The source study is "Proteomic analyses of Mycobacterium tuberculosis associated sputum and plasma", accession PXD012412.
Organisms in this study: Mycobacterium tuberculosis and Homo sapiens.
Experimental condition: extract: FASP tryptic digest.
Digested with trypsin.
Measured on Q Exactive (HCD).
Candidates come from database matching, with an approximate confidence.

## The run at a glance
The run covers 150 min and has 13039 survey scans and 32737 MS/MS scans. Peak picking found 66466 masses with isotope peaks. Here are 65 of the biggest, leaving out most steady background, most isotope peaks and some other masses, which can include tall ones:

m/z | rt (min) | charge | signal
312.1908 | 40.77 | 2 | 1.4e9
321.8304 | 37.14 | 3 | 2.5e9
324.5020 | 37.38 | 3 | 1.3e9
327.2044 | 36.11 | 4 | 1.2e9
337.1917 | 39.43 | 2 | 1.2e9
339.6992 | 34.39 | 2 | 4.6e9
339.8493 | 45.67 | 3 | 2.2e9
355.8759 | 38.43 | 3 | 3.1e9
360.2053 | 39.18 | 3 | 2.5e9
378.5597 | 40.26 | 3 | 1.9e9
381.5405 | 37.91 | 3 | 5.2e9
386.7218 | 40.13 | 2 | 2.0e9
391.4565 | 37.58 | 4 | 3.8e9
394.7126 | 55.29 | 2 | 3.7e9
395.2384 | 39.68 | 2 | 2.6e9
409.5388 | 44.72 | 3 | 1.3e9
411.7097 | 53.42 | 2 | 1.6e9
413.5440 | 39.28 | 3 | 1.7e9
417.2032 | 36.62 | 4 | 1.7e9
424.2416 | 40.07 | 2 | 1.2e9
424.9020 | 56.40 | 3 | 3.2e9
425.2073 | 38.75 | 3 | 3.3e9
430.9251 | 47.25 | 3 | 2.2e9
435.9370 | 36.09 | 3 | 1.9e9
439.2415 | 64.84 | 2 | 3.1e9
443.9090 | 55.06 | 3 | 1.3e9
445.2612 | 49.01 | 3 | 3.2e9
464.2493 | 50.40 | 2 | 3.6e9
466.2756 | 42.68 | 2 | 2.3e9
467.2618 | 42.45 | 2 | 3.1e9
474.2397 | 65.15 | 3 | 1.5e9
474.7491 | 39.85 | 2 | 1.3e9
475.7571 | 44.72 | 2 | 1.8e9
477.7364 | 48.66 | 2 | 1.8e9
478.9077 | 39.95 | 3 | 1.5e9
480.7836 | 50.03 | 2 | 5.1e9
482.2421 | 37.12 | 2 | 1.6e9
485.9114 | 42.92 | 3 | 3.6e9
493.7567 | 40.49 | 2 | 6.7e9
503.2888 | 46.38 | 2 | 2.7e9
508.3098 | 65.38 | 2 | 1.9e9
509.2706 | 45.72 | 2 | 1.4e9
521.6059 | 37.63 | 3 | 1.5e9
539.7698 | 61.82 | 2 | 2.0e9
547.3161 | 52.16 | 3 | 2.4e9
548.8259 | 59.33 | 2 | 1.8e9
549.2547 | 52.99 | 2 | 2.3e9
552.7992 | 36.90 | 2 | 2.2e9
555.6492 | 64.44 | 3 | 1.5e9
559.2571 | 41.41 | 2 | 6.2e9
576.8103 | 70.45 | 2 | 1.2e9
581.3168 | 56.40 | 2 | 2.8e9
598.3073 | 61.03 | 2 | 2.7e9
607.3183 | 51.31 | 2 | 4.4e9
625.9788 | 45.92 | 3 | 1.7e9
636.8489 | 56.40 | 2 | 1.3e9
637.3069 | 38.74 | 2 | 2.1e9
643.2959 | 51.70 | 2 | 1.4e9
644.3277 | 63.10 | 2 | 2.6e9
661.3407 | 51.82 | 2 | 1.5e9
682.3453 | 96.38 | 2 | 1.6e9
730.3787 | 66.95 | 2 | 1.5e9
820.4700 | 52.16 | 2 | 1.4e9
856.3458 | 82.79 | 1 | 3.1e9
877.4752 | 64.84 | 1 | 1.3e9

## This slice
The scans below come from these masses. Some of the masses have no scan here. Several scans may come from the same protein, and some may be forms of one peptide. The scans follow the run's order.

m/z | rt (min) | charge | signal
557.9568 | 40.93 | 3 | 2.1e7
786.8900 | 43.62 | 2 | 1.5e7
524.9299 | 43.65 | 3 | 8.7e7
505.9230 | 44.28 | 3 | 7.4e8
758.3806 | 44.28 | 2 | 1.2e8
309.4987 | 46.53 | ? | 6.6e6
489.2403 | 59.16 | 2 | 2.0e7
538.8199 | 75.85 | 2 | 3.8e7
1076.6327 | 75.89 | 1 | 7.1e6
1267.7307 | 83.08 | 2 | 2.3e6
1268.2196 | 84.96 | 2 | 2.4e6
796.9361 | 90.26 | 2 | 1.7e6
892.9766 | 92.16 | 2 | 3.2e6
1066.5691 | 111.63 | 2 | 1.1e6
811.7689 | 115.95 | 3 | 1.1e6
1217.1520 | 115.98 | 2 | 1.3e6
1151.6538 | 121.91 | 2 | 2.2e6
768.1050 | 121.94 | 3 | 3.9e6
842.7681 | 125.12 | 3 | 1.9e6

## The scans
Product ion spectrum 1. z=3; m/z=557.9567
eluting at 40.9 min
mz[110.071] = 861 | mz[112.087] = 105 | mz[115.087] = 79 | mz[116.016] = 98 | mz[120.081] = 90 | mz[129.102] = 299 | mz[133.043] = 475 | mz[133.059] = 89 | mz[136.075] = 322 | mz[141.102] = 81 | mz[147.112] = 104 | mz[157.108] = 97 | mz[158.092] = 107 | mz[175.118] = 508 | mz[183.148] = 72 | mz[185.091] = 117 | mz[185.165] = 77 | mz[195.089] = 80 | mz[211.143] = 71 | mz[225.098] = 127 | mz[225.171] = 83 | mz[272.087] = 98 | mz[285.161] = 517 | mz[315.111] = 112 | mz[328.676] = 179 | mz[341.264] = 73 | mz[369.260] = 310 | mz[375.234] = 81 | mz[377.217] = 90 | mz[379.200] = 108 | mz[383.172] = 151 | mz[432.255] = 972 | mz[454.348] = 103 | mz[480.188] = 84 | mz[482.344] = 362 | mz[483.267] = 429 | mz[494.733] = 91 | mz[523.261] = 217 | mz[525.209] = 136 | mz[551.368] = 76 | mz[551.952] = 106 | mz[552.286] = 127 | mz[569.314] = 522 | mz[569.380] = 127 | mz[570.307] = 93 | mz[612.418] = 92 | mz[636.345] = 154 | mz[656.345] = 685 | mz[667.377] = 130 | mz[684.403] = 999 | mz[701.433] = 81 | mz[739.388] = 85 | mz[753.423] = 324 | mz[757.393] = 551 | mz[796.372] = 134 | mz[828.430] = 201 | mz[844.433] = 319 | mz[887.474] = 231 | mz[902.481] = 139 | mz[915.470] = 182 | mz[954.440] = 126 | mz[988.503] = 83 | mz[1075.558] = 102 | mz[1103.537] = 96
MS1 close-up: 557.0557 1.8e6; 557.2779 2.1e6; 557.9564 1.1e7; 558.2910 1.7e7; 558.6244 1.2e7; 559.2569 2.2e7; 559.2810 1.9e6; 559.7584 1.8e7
Putative peptide: RLVLSDC[Carbamidomethyl]ATSHGSLR
Reliability: 99%
Identified fragments: imm H 110.07, imm R-NH3 112.09, imm C(cam) 133.04, y1-H2O+ 157.11, y1-NH3+ 158.09, y1+ 175.12, internal HG 195.09, internal SH 225.10, y5++ 285.16, y6++ 328.68, a3+ 341.26, b3+ 369.26, y3+ 375.23, y7++ 379.20, y4+ 432.26, a4+ 454.35, b4+ 482.34, y9++ 494.73, b5-H2O+ 551.37, precursor-H2O+++ 551.95, precursor-H2O+++ iso1 552.29, y5+ 569.31, b5+ 569.38, y6+ 656.35, b6-NH3+ 667.38, b6+ 684.40, y7-H2O+ 739.39, y7+ 757.39, y8+ 828.43, b7+ 844.43, a8+ 887.47, b8+ 915.47

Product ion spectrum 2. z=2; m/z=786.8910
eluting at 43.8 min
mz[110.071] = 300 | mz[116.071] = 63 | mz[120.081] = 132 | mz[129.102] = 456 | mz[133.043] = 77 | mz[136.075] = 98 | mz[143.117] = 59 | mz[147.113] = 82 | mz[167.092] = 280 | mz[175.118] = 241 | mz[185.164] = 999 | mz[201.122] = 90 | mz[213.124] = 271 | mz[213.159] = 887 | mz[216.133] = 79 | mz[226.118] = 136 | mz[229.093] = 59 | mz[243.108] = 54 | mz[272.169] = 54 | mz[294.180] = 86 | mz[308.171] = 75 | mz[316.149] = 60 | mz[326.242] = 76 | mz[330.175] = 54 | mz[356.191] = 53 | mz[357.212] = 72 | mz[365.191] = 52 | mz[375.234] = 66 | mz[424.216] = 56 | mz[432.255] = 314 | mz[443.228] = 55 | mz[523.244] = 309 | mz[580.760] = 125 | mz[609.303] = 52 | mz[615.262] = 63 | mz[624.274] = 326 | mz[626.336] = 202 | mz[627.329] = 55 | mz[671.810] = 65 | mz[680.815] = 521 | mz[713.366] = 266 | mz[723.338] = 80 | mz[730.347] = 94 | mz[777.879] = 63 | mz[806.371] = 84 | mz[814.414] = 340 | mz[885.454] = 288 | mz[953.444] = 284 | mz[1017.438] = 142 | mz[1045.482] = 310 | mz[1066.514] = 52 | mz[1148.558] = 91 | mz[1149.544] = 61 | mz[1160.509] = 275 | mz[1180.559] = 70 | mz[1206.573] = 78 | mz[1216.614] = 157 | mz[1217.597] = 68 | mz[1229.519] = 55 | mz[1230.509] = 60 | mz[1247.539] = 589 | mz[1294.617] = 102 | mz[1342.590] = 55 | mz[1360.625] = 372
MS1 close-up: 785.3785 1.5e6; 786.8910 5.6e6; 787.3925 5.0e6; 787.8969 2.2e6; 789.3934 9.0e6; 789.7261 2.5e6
Relative to scan 1, this peptide measures about 99.08 Da lighter. Recurring here: that scan's y1+, y3+ and y4+.
Putative peptide: LVLSDC[Carbamidomethyl]ATSH[Carbamidomethyl]GSLR
Reliability: 90%
Identified fragments: imm H 110.07, imm C(cam) 133.04, y1+ 175.12, a2+ 185.16, internal LS 201.12, b2+ 213.16, internal LSD 316.15, b3+ 326.24, y3+ 375.23, y4+ 432.26, y8++ 443.23, y9++ 523.24, y10++ 580.76, y5-NH3+ 609.30, y11++ 624.27, y5+ 626.34, y12-H2O++ 671.81, y12++ 680.82, y6+ 713.37, y13++ 730.35, precursor-H2O++ 777.88, y7+ 814.41, y8+ 885.45, y9+ 1045.48, y10+ 1160.51, y11-H2O+ 1229.52, y11-NH3+ 1230.51, y11+ 1247.54, y12+ 1360.63

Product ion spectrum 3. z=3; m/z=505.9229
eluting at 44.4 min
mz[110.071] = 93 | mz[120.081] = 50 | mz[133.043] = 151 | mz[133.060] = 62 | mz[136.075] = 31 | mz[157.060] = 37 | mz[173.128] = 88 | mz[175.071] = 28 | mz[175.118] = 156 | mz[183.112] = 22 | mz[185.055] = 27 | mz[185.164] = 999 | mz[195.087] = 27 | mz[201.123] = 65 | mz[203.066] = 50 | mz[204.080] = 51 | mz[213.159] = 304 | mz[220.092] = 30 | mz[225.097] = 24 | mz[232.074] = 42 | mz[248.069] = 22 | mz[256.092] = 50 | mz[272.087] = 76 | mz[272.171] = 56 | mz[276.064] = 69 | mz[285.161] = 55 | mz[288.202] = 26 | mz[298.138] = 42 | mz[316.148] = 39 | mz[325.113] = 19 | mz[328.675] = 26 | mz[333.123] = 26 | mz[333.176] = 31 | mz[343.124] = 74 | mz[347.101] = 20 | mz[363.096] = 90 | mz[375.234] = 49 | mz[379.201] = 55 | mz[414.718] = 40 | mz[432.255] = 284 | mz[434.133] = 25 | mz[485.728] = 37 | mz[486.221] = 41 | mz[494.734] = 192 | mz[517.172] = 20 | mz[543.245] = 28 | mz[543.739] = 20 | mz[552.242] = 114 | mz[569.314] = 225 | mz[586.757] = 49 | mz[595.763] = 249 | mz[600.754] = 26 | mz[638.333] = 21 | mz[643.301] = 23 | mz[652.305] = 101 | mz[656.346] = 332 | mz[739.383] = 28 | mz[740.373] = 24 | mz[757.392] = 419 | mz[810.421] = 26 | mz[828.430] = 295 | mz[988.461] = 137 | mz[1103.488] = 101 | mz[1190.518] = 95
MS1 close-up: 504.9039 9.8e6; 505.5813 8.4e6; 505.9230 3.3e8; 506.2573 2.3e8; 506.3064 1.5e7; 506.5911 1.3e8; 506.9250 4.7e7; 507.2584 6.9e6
Relative to scan 2, this peptide measures about 57.02 Da lighter. Recurring here: that scan's b2+, y1+, y3+ and y4+. Moved by the same mass, divided by the ion's charge: that scan's y5+ to 569.31, y6+ to 656.35, y7+ to 757.39, y8+ to 828.43, y8++ to 414.72.
Putative peptide: LVLSDC[Carbamidomethyl]ATSHGSLR
Reliability: 99%
Identified fragments: imm H 110.07, imm C(cam) 133.04, internal LS-CO 173.13, internal SD-CO 175.07, y1+ 175.12, internal LS-H2O 183.11, internal SD-H2O 185.06, a2+ 185.16, internal HG 195.09, internal LS 201.12, internal SD 203.07, internal C[Carbamidomethyl]A-CO 204.08, b2+ 213.16, internal SH 225.10, internal C[Carbamidomethyl]A 232.07, internal DC[Carbamidomethyl]-CO 248.07, internal DC[Carbamidomethyl] 276.06, y5++ 285.16, y2+ 288.20, internal LSD-H2O 298.14, internal LSD 316.15, y6++ 328.68, internal C[Carbamidomethyl]AT 333.12, internal DC[Carbamidomethyl]A 347.10, internal SDC[Carbamidomethyl] 363.10, y3+ 375.23, y7++ 379.20, y8++ 414.72, y4+ 432.26, internal SDC[Carbamidomethyl]A 434.13, y9-H2O++ 485.73, y9-NH3++ 486.22, y9++ 494.73, y10-H2O++ 543.25, y10-NH3++ 543.74, y10++ 552.24, y5+ 569.31, y11-H2O++ 586.76, y11++ 595.76, y6-H2O+ 638.33, y12-H2O++ 643.30, y12++ 652.31, y6+ 656.35, y7-H2O+ 739.38, y7-NH3+ 740.37, y7+ 757.39, y8-H2O+ 810.42, y8+ 828.43, y9+ 988.46, y10+ 1103.49, y11+ 1190.52

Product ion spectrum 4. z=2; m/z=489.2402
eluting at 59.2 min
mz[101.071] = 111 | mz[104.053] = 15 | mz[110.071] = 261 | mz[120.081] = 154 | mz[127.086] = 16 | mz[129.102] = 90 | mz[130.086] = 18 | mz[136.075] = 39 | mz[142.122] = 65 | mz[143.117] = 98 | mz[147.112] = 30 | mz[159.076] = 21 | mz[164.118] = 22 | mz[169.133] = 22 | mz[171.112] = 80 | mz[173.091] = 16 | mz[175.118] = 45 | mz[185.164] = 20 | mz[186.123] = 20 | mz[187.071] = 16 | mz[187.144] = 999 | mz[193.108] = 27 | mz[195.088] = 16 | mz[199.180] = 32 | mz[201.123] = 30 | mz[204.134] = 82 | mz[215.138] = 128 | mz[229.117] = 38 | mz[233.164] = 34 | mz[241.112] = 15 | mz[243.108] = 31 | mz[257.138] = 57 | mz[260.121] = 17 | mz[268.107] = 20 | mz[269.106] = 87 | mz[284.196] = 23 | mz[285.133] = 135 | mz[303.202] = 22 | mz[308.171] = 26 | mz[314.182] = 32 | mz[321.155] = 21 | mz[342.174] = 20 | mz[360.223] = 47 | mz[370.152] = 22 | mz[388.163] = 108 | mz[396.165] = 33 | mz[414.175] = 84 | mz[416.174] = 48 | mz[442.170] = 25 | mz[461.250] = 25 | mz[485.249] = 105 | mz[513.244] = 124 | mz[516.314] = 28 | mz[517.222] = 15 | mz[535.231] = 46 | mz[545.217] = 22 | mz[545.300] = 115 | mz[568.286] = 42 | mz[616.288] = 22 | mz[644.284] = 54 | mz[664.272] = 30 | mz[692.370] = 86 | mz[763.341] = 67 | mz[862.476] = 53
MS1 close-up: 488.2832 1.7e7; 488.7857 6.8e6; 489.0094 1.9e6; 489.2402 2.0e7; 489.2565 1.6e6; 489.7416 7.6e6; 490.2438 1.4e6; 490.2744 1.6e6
Putative peptide: TIVEFHMT
Reliability: 65%
Identified fragments: imm M 104.05, imm H 110.07, imm F 120.08, a2+ 187.14, internal VE-CO 201.12, b2+ 215.14, internal VE 229.12, internal HM-CO 241.11, internal FH-CO 257.14, internal HM 269.11, internal FH 285.13, y3-H2O+ 370.15, y3+ 388.16, internal EFH-H2O 396.17, internal EFH 414.18, internal FHM 416.17, internal VEFH 513.24, y4-H2O+ 517.22, y4+ 535.23, internal EFHM 545.22, y5+ 664.27, y6+ 763.34

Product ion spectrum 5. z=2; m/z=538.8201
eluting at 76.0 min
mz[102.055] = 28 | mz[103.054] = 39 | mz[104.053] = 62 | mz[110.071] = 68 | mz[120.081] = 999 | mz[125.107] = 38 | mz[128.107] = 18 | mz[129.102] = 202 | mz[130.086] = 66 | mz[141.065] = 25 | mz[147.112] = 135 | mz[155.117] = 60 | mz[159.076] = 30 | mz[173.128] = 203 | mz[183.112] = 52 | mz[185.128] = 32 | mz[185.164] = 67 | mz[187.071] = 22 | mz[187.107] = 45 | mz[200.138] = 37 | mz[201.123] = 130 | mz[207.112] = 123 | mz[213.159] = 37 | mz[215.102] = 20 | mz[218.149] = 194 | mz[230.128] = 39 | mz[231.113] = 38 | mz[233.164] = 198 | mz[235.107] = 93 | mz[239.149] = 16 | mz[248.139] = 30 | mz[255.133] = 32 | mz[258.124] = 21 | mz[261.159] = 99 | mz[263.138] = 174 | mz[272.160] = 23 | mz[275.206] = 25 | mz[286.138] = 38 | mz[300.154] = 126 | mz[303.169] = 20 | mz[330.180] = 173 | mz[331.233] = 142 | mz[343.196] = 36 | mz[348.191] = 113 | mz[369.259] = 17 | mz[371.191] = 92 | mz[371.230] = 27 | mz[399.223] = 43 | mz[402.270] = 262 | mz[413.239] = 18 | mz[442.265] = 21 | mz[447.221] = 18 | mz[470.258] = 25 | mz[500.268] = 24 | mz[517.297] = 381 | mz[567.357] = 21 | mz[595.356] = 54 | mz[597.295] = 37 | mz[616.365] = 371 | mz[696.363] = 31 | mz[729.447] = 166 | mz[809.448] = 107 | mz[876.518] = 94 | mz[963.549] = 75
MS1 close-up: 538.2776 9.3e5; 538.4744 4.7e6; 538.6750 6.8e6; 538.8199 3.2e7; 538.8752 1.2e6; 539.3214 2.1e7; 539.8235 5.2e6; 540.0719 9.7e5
Putative peptide: LSFLVN[Deamidated]ALAK
Reliability: 99%
Identified fragments: imm F 120.08, y1-H2O+ 129.10, y1-NH3+ 130.09, y1+ 147.11, internal N[Deamidated]A-CO 159.08, a2+ 173.13, b2-H2O+ 183.11, internal AL 185.13, internal LV-CO 185.16, internal N[Deamidated]A 187.07, internal VN[Deamidated]-CO 187.11, y2-H2O+ 200.14, b2+ 201.12, internal SF-CO 207.11, internal LV 213.16, internal VN[Deamidated] 215.10, y2+ 218.15, internal FL-CO 233.16, internal SF 235.11, internal FL 261.16, internal VN[Deamidated]A 286.14, internal N[Deamidated]AL 300.15, b3-H2O+ 330.18, y3+ 331.23, b3+ 348.19, internal N[Deamidated]ALA 371.19, internal LVN[Deamidated]A 399.22, y4+ 402.27, y5-NH3+ 500.27, y5+ 517.30, y6+ 616.37, y7+ 729.45, y8+ 876.52, y9+ 963.55

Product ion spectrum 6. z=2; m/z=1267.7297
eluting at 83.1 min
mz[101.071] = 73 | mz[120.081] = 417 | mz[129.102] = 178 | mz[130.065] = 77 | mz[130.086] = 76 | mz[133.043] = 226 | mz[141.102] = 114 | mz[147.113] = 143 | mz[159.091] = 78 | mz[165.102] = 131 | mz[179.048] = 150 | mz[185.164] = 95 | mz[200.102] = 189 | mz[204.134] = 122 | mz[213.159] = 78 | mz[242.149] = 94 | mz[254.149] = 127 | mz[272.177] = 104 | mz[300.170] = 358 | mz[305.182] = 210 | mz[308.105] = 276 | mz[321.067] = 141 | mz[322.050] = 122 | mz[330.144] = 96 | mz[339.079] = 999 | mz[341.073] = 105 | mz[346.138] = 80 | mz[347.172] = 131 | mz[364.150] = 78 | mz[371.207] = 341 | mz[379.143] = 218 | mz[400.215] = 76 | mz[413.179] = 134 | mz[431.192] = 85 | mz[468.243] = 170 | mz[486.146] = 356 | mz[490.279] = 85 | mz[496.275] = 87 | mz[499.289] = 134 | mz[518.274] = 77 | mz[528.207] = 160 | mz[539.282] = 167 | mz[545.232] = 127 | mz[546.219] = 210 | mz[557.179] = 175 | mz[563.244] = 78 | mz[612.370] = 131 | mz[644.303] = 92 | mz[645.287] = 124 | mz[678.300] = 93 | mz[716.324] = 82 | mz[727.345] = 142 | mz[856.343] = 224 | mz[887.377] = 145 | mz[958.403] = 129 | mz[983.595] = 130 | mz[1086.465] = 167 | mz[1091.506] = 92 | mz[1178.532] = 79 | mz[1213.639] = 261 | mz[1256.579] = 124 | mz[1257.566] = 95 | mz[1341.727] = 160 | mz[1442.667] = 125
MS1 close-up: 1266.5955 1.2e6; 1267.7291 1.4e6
Putative peptide: VITANILQLQVKPSANDQELLVK
Reliability: 90%
Identified fragments: imm Q 101.07, y1-H2O+ 129.10, y1-NH3+ 130.09, y1+ 147.11, a2+ 185.16, b2+ 213.16, b5+ 499.29, b6+ 612.37, y11+ 1213.64, y12+ 1341.73

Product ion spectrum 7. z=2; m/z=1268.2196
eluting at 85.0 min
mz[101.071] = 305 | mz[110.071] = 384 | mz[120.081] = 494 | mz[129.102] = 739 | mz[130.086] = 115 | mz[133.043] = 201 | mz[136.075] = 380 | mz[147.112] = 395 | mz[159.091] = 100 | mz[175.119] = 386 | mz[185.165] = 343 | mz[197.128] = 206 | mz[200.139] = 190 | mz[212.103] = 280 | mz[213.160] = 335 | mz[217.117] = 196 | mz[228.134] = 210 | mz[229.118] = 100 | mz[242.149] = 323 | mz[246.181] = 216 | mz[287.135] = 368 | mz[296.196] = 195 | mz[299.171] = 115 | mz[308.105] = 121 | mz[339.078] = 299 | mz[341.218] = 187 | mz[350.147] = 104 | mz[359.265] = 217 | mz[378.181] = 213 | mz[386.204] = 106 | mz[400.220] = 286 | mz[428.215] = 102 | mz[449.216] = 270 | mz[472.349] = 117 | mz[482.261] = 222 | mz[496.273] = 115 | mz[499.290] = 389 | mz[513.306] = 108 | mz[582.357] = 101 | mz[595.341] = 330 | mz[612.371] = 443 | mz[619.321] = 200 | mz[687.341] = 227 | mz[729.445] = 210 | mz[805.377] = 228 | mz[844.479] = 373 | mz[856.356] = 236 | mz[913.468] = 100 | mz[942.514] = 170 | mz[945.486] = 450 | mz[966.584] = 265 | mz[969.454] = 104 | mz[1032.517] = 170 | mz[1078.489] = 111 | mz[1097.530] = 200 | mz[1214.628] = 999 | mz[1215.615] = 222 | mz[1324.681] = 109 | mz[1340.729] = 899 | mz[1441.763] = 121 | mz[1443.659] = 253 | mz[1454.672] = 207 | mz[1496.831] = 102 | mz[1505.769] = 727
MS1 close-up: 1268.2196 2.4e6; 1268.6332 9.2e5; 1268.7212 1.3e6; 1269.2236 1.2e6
Compared with scan 6, this peptide measures about 0.98 Da heavier. Recurring here: that scan's b2+, b5+, b6+ and y1+. Moved by the same mass: that scan's y11+ to 1214.63.
Putative peptide: VITANILQLQVKPSAN[Deamidated]DQELLVK
Reliability: 98%
Identified fragments: imm Q 101.07, y1-H2O+ 129.10, y1-NH3+ 130.09, y1+ 147.11, a2+ 185.17, b2+ 213.16, y2+ 246.18, internal TAN 287.14, b3-H2O+ 296.20, internal ANI 299.17, internal NIL 341.22, y3+ 359.27, internal ITAN 400.22, y4+ 472.35, b5-NH3+ 482.26, b5+ 499.29, b6-NH3+ 595.34, b6+ 612.37, y6+ 729.45, y7+ 844.48, y11+ 1214.63

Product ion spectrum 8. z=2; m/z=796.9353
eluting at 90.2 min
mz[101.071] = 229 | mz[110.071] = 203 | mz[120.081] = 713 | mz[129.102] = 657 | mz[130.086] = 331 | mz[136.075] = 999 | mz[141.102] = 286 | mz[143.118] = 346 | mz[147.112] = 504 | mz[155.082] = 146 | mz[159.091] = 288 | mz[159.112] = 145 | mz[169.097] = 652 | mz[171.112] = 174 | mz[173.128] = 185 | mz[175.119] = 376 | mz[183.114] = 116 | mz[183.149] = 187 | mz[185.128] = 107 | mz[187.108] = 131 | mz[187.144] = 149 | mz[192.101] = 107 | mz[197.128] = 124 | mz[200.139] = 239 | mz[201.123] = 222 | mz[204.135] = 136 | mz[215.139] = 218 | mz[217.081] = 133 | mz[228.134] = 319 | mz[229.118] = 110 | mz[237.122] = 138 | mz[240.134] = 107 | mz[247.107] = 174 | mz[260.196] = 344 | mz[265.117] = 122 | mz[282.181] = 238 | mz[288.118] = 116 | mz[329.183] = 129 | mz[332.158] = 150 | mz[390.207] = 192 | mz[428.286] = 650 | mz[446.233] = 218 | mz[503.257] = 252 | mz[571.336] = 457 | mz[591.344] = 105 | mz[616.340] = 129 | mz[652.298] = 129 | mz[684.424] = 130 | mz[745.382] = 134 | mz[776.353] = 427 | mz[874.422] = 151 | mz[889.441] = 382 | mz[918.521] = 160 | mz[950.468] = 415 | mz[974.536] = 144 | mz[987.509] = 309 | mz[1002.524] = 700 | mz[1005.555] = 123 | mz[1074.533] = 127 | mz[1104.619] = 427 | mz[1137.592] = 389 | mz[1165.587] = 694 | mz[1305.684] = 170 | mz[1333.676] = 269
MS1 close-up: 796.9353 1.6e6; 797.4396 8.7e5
Putative peptide: DRLEFDLLYPAIK
Reliability: 95%
Next best: DLREFDLLYPAIK - 5%
The peaks leave doubt about the order of one residue pair.
Identified fragments, taking the likeliest candidate: imm F 120.08, y1-H2O+ 129.10, y1-NH3+ 130.09, imm Y 136.08, y1+ 147.11, y2+ 260.20, internal PAI 282.18, internal YPA 332.16, y4+ 428.29, y5+ 591.34, b6+ 776.35, b7+ 889.44, b8+ 1002.52, a9+ 1137.59, b9+ 1165.59, a11+ 1305.68, b11+ 1333.68

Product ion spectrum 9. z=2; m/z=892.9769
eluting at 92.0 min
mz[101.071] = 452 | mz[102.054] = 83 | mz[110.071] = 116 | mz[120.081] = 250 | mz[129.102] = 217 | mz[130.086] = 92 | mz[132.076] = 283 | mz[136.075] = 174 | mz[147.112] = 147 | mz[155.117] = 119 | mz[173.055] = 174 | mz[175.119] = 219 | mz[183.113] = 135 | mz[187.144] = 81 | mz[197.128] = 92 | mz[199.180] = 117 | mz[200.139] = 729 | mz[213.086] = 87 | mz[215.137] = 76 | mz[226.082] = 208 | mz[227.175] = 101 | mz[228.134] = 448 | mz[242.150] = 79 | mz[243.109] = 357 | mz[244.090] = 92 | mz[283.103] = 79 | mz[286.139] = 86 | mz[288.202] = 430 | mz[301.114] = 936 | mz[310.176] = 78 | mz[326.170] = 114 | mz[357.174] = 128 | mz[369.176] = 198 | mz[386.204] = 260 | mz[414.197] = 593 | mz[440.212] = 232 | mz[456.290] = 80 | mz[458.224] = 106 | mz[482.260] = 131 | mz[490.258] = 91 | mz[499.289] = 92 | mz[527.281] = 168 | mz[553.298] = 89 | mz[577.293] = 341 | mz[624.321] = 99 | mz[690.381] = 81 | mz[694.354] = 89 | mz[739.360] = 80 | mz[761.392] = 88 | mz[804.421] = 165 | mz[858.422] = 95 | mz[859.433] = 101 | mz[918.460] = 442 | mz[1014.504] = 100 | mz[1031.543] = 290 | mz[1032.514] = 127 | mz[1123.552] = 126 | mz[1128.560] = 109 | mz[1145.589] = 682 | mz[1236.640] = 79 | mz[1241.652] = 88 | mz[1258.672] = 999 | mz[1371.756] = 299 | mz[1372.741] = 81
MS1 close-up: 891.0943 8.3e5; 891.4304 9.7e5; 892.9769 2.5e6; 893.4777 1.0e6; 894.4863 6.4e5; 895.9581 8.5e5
Putative peptide: GDQLILNLNNISSDRI
Reliability: 99%
Identified fragments: imm Q 101.07, b2+ 173.06, internal LI-CO 199.18, internal LN-CO 200.14, internal LI 227.18, internal LN 228.13, internal QL 242.15, b3-H2O+ 283.10, y2+ 288.20, b3+ 301.11, internal DQL 357.17, y3-NH3+ 386.20, b4+ 414.20, y4+ 490.26, a5+ 499.29, b5+ 527.28, y5+ 577.29, y6+ 690.38, y7+ 804.42, y8+ 918.46, y9+ 1031.54, y10-NH3+ 1128.56, y10+ 1145.59, y11-NH3+ 1241.65, y11+ 1258.67, y12+ 1371.76

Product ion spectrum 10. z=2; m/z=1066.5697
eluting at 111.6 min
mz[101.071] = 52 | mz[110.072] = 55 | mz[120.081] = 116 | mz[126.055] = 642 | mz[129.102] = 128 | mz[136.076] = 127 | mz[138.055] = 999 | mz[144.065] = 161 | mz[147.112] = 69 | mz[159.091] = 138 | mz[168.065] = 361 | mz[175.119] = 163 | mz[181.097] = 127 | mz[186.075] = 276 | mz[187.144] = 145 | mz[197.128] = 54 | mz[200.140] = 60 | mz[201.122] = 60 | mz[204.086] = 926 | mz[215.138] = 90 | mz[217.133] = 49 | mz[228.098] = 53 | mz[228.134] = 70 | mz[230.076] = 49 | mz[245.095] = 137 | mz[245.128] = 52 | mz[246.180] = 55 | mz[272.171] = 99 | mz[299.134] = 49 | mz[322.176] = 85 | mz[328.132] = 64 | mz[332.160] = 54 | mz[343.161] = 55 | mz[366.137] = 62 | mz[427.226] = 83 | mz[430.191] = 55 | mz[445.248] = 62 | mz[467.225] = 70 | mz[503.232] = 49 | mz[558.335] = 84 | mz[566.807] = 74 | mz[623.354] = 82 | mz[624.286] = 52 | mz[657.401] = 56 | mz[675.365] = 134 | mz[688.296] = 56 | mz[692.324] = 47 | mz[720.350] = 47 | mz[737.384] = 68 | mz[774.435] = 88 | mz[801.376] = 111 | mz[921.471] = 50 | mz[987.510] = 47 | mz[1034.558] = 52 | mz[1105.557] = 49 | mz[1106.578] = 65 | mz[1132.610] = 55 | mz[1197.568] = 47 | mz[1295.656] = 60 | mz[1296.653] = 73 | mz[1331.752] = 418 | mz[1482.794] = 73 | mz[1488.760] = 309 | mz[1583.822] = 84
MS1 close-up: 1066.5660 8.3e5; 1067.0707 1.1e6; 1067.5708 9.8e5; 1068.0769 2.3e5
Putative peptide: M[Oxidation]PTLDNIPFSLIVSQDVVK
Reliability: 85%
Identified fragments: imm Q 101.07, imm F 120.08, y1-H2O+ 129.10, y1+ 147.11, b2-CH4SO+ 181.10, b2+ 245.10, y2+ 246.18, b3-H2O+ 328.13, y6+ 675.37, b6+ 688.30, b7-CH4SO+ 737.38, y7+ 774.44, b7+ 801.38, y12+ 1331.75

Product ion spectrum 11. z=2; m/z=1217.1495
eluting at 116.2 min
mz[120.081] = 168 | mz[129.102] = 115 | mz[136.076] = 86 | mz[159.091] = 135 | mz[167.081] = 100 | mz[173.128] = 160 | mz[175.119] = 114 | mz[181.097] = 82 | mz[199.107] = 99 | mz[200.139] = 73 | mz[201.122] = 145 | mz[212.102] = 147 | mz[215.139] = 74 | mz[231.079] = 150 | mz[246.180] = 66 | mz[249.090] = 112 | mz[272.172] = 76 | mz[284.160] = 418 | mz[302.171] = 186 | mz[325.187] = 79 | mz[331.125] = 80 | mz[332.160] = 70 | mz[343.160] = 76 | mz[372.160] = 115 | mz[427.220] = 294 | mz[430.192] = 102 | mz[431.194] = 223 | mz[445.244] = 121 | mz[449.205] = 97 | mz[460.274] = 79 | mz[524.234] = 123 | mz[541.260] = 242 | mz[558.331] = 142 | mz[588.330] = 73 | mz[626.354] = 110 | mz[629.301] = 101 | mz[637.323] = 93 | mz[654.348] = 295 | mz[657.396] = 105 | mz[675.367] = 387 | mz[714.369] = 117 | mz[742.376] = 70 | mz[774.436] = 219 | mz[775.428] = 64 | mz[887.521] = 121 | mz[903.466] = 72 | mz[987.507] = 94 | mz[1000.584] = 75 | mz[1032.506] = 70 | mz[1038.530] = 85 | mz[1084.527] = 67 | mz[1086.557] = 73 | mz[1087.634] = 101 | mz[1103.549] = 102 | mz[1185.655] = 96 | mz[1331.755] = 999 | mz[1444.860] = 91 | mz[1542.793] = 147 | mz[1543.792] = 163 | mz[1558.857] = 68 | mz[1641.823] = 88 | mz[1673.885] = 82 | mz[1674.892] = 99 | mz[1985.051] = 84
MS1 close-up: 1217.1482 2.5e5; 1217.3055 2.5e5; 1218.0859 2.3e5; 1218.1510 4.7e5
Compared with scan 10, the neutral mass is about 301.16 Da heavier. Recurring here: scan 10's y2+, y6+, y7+ and y12+.
Putative peptide: SLTM[Oxidation]PTLDNIPFSLIVSQDVVK
Reliability: 99%
Identified fragments: imm F 120.08, y1-H2O+ 129.10, a2+ 173.13, internal PT-H2O 181.10, internal PT 199.11, b2+ 201.12, internal LT 215.14, internal TM[Oxidation]-H2O 231.08, y2+ 246.18, internal TM[Oxidation] 249.09, b3-H2O+ 284.16, b3+ 302.17, internal NIP 325.19, internal SQD 331.13, internal PFS 332.16, internal LDN 343.16, internal PTLD 427.22, internal VSQD 430.19, b4-H2O+ 431.19, internal IPFS 445.24, b4+ 449.21, y4+ 460.27, internal PTLDN 541.26, internal PFSLI 558.33, y5+ 588.33, b6-H2O+ 629.30, internal PTLDNI 654.35, internal PFSLIV 657.40, y6+ 675.37, b7-H2O+ 742.38, y7+ 774.44, y8+ 887.52, y9+ 1000.58, b10-H2O+ 1084.53, y10+ 1087.63, y12+ 1331.76, y13+ 1444.86, y14+ 1558.86, b15-H2O+ 1641.82, y15+ 1673.89, y15+ iso1 1674.89

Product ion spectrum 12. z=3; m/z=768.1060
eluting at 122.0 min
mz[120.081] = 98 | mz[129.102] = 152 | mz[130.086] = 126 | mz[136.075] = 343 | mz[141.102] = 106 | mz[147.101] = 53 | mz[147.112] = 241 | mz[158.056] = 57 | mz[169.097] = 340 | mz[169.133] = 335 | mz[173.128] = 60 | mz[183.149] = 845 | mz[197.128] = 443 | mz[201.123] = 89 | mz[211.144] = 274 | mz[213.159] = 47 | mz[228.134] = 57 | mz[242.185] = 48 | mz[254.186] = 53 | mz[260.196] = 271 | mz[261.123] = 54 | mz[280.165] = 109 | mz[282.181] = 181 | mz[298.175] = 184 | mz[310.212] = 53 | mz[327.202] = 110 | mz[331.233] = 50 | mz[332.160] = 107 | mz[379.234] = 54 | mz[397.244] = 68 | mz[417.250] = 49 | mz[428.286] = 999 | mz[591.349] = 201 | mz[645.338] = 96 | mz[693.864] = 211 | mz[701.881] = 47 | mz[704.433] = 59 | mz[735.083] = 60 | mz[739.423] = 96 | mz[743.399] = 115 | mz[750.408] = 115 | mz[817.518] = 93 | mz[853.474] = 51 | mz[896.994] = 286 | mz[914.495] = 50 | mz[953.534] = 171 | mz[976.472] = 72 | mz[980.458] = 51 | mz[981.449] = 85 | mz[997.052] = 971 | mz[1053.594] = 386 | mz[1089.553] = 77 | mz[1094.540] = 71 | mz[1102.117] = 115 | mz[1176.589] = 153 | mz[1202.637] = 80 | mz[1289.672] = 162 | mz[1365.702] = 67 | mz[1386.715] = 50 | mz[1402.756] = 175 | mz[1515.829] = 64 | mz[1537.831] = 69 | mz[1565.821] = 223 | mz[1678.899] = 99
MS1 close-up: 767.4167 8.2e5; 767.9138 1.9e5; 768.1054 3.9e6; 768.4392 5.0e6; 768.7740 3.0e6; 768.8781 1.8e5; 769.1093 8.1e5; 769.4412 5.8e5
Compared with scan 8, this peptide measures about 709.44 Da heavier. The peaks in common include scan 8's y1+, y2+, y4+ and y5+.
Putative peptide: VPISLSIDRLEFDLLYPAIK
Reliability: 99%
Identified fragments: imm F 120.08, y1-H2O+ 129.10, y1-NH3+ 130.09, imm Y 136.08, internal PA-CO 141.10, y1+ 147.11, internal PA 169.10, a2+ 169.13, internal IS-CO 173.13, internal PI-CO 183.15, b2+ 197.13, internal IS 201.12, internal PI 211.14, y2-H2O+ 242.19, y2+ 260.20, internal YP 261.12, internal PIS-H2O 280.17, internal PAI 282.18, internal PIS 298.18, b3+ 310.21, y3+ 331.23, internal YPA 332.16, b4-H2O+ 379.23, b4+ 397.24, y4+ 428.29, y5+ 591.35, y6+ 704.43, y19+++ 735.08, y12++ 739.42, b13++ 743.40, y7+ 817.52, y14++ 853.47, y15++ 896.99, y16++ 953.53, y17++ 997.05, y18++ 1053.59, y19++ 1102.12

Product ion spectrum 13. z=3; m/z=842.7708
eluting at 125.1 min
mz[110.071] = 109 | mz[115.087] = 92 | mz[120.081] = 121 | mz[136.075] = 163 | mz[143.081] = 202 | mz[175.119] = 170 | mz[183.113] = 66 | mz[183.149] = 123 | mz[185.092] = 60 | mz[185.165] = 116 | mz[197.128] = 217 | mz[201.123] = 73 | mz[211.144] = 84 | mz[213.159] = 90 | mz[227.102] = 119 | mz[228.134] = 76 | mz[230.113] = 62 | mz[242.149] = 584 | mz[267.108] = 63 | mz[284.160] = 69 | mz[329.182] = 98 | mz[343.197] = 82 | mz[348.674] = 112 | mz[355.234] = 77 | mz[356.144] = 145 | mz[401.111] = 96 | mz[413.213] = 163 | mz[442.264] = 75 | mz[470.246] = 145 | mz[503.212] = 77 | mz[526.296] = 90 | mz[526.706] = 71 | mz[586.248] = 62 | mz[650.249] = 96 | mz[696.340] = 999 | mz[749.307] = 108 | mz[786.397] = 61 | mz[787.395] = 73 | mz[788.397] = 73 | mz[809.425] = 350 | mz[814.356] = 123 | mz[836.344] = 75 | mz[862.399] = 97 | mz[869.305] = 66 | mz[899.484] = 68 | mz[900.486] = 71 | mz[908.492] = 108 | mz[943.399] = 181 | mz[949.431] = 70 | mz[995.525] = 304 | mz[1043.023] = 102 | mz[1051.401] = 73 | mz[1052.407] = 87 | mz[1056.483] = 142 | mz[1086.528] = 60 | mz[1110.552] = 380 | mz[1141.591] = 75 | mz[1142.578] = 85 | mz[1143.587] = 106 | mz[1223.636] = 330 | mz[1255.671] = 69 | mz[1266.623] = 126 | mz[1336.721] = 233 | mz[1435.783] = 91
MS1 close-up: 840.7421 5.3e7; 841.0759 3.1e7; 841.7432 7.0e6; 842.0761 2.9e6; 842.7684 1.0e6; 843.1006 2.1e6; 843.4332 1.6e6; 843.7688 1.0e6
Putative peptide: AAVLSPEEFM[Oxidation]VLLDSVLPESAHR
Reliability: 90%
Identified fragments: imm H 110.07, a2+ 115.09, imm F 120.08, b2+ 143.08, y1+ 175.12, internal LS-H2O 183.11, internal LP-CO 183.15, internal SP 185.09, internal VL-CO 185.17, internal LS 201.12, internal LP 211.14, internal VL 213.16, internal PE 227.10, b3+ 242.15, y6++ 348.67, b4+ 355.23, internal PEE 356.14, b5+ 442.26, y4+ 470.25, internal PEEF 503.21, internal PEEFM[Oxidation] 650.25, y6+ 696.34, y7+ 809.43, y8+ 908.49, y9+ 995.53, y18++ 1043.02, y19++ 1086.53, y10+ 1110.55, y11+ 1223.64, y12+ 1336.72, y13+ 1435.78

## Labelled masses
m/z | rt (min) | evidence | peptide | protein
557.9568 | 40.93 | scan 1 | RLVLSDC[Carbamidomethyl]ATSHGSLR | BPIFB1
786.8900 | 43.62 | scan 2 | LVLSDC[Carbamidomethyl]ATSH[Carbamidomethyl]GSLR | BPIFB1
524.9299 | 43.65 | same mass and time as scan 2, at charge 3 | LVLSDC[Carbamidomethyl]ATSH[Carbamidomethyl]GSLR | BPIFB1
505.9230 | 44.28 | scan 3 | LVLSDC[Carbamidomethyl]ATSHGSLR | BPIFB1
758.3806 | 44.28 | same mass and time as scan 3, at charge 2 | LVLSDC[Carbamidomethyl]ATSHGSLR | BPIFB1
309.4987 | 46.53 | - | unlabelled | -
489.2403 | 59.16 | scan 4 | TIVEFHMT (uncertain) | BPIFB1, if the peptide is right
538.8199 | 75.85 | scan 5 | LSFLVN[Deamidated]ALAK | BPIFB1
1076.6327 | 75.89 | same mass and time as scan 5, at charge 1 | LSFLVN[Deamidated]ALAK | BPIFB1
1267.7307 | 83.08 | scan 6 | VITANILQLQVKPSANDQELLVK | BPIFB1
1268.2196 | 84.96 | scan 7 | VITANILQLQVKPSAN[Deamidated]DQELLVK | BPIFB1
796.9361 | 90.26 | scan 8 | DRLEFDLLYPAIK | BPIFB1
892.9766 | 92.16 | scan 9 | GDQLILNLNNISSDRI | BPIFB1
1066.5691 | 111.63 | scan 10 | M[Oxidation]PTLDNIPFSLIVSQDVVK | BPIFB1
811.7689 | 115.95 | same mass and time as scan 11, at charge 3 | SLTM[Oxidation]PTLDNIPFSLIVSQDVVK | BPIFB1
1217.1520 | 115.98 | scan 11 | SLTM[Oxidation]PTLDNIPFSLIVSQDVVK | BPIFB1
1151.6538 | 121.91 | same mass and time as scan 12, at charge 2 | VPISLSIDRLEFDLLYPAIK | BPIFB1
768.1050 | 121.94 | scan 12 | VPISLSIDRLEFDLLYPAIK | BPIFB1
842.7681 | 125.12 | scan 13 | AAVLSPEEFM[Oxidation]VLLDSVLPESAHR | BPIFB1

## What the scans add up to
- Scans 1, 2, 3, 5, 6, 7, 8, 9, 10, 11, 12 and 13: 10 peptides of BPI fold-containing family B member 1 (BPIFB1, Q8TDL5). These scans cover residues 89-111, 152-166, 173-182, 221-240, 269-290, 294-316 and 392-407 of its 484 residues. Scan 4 may belong here too.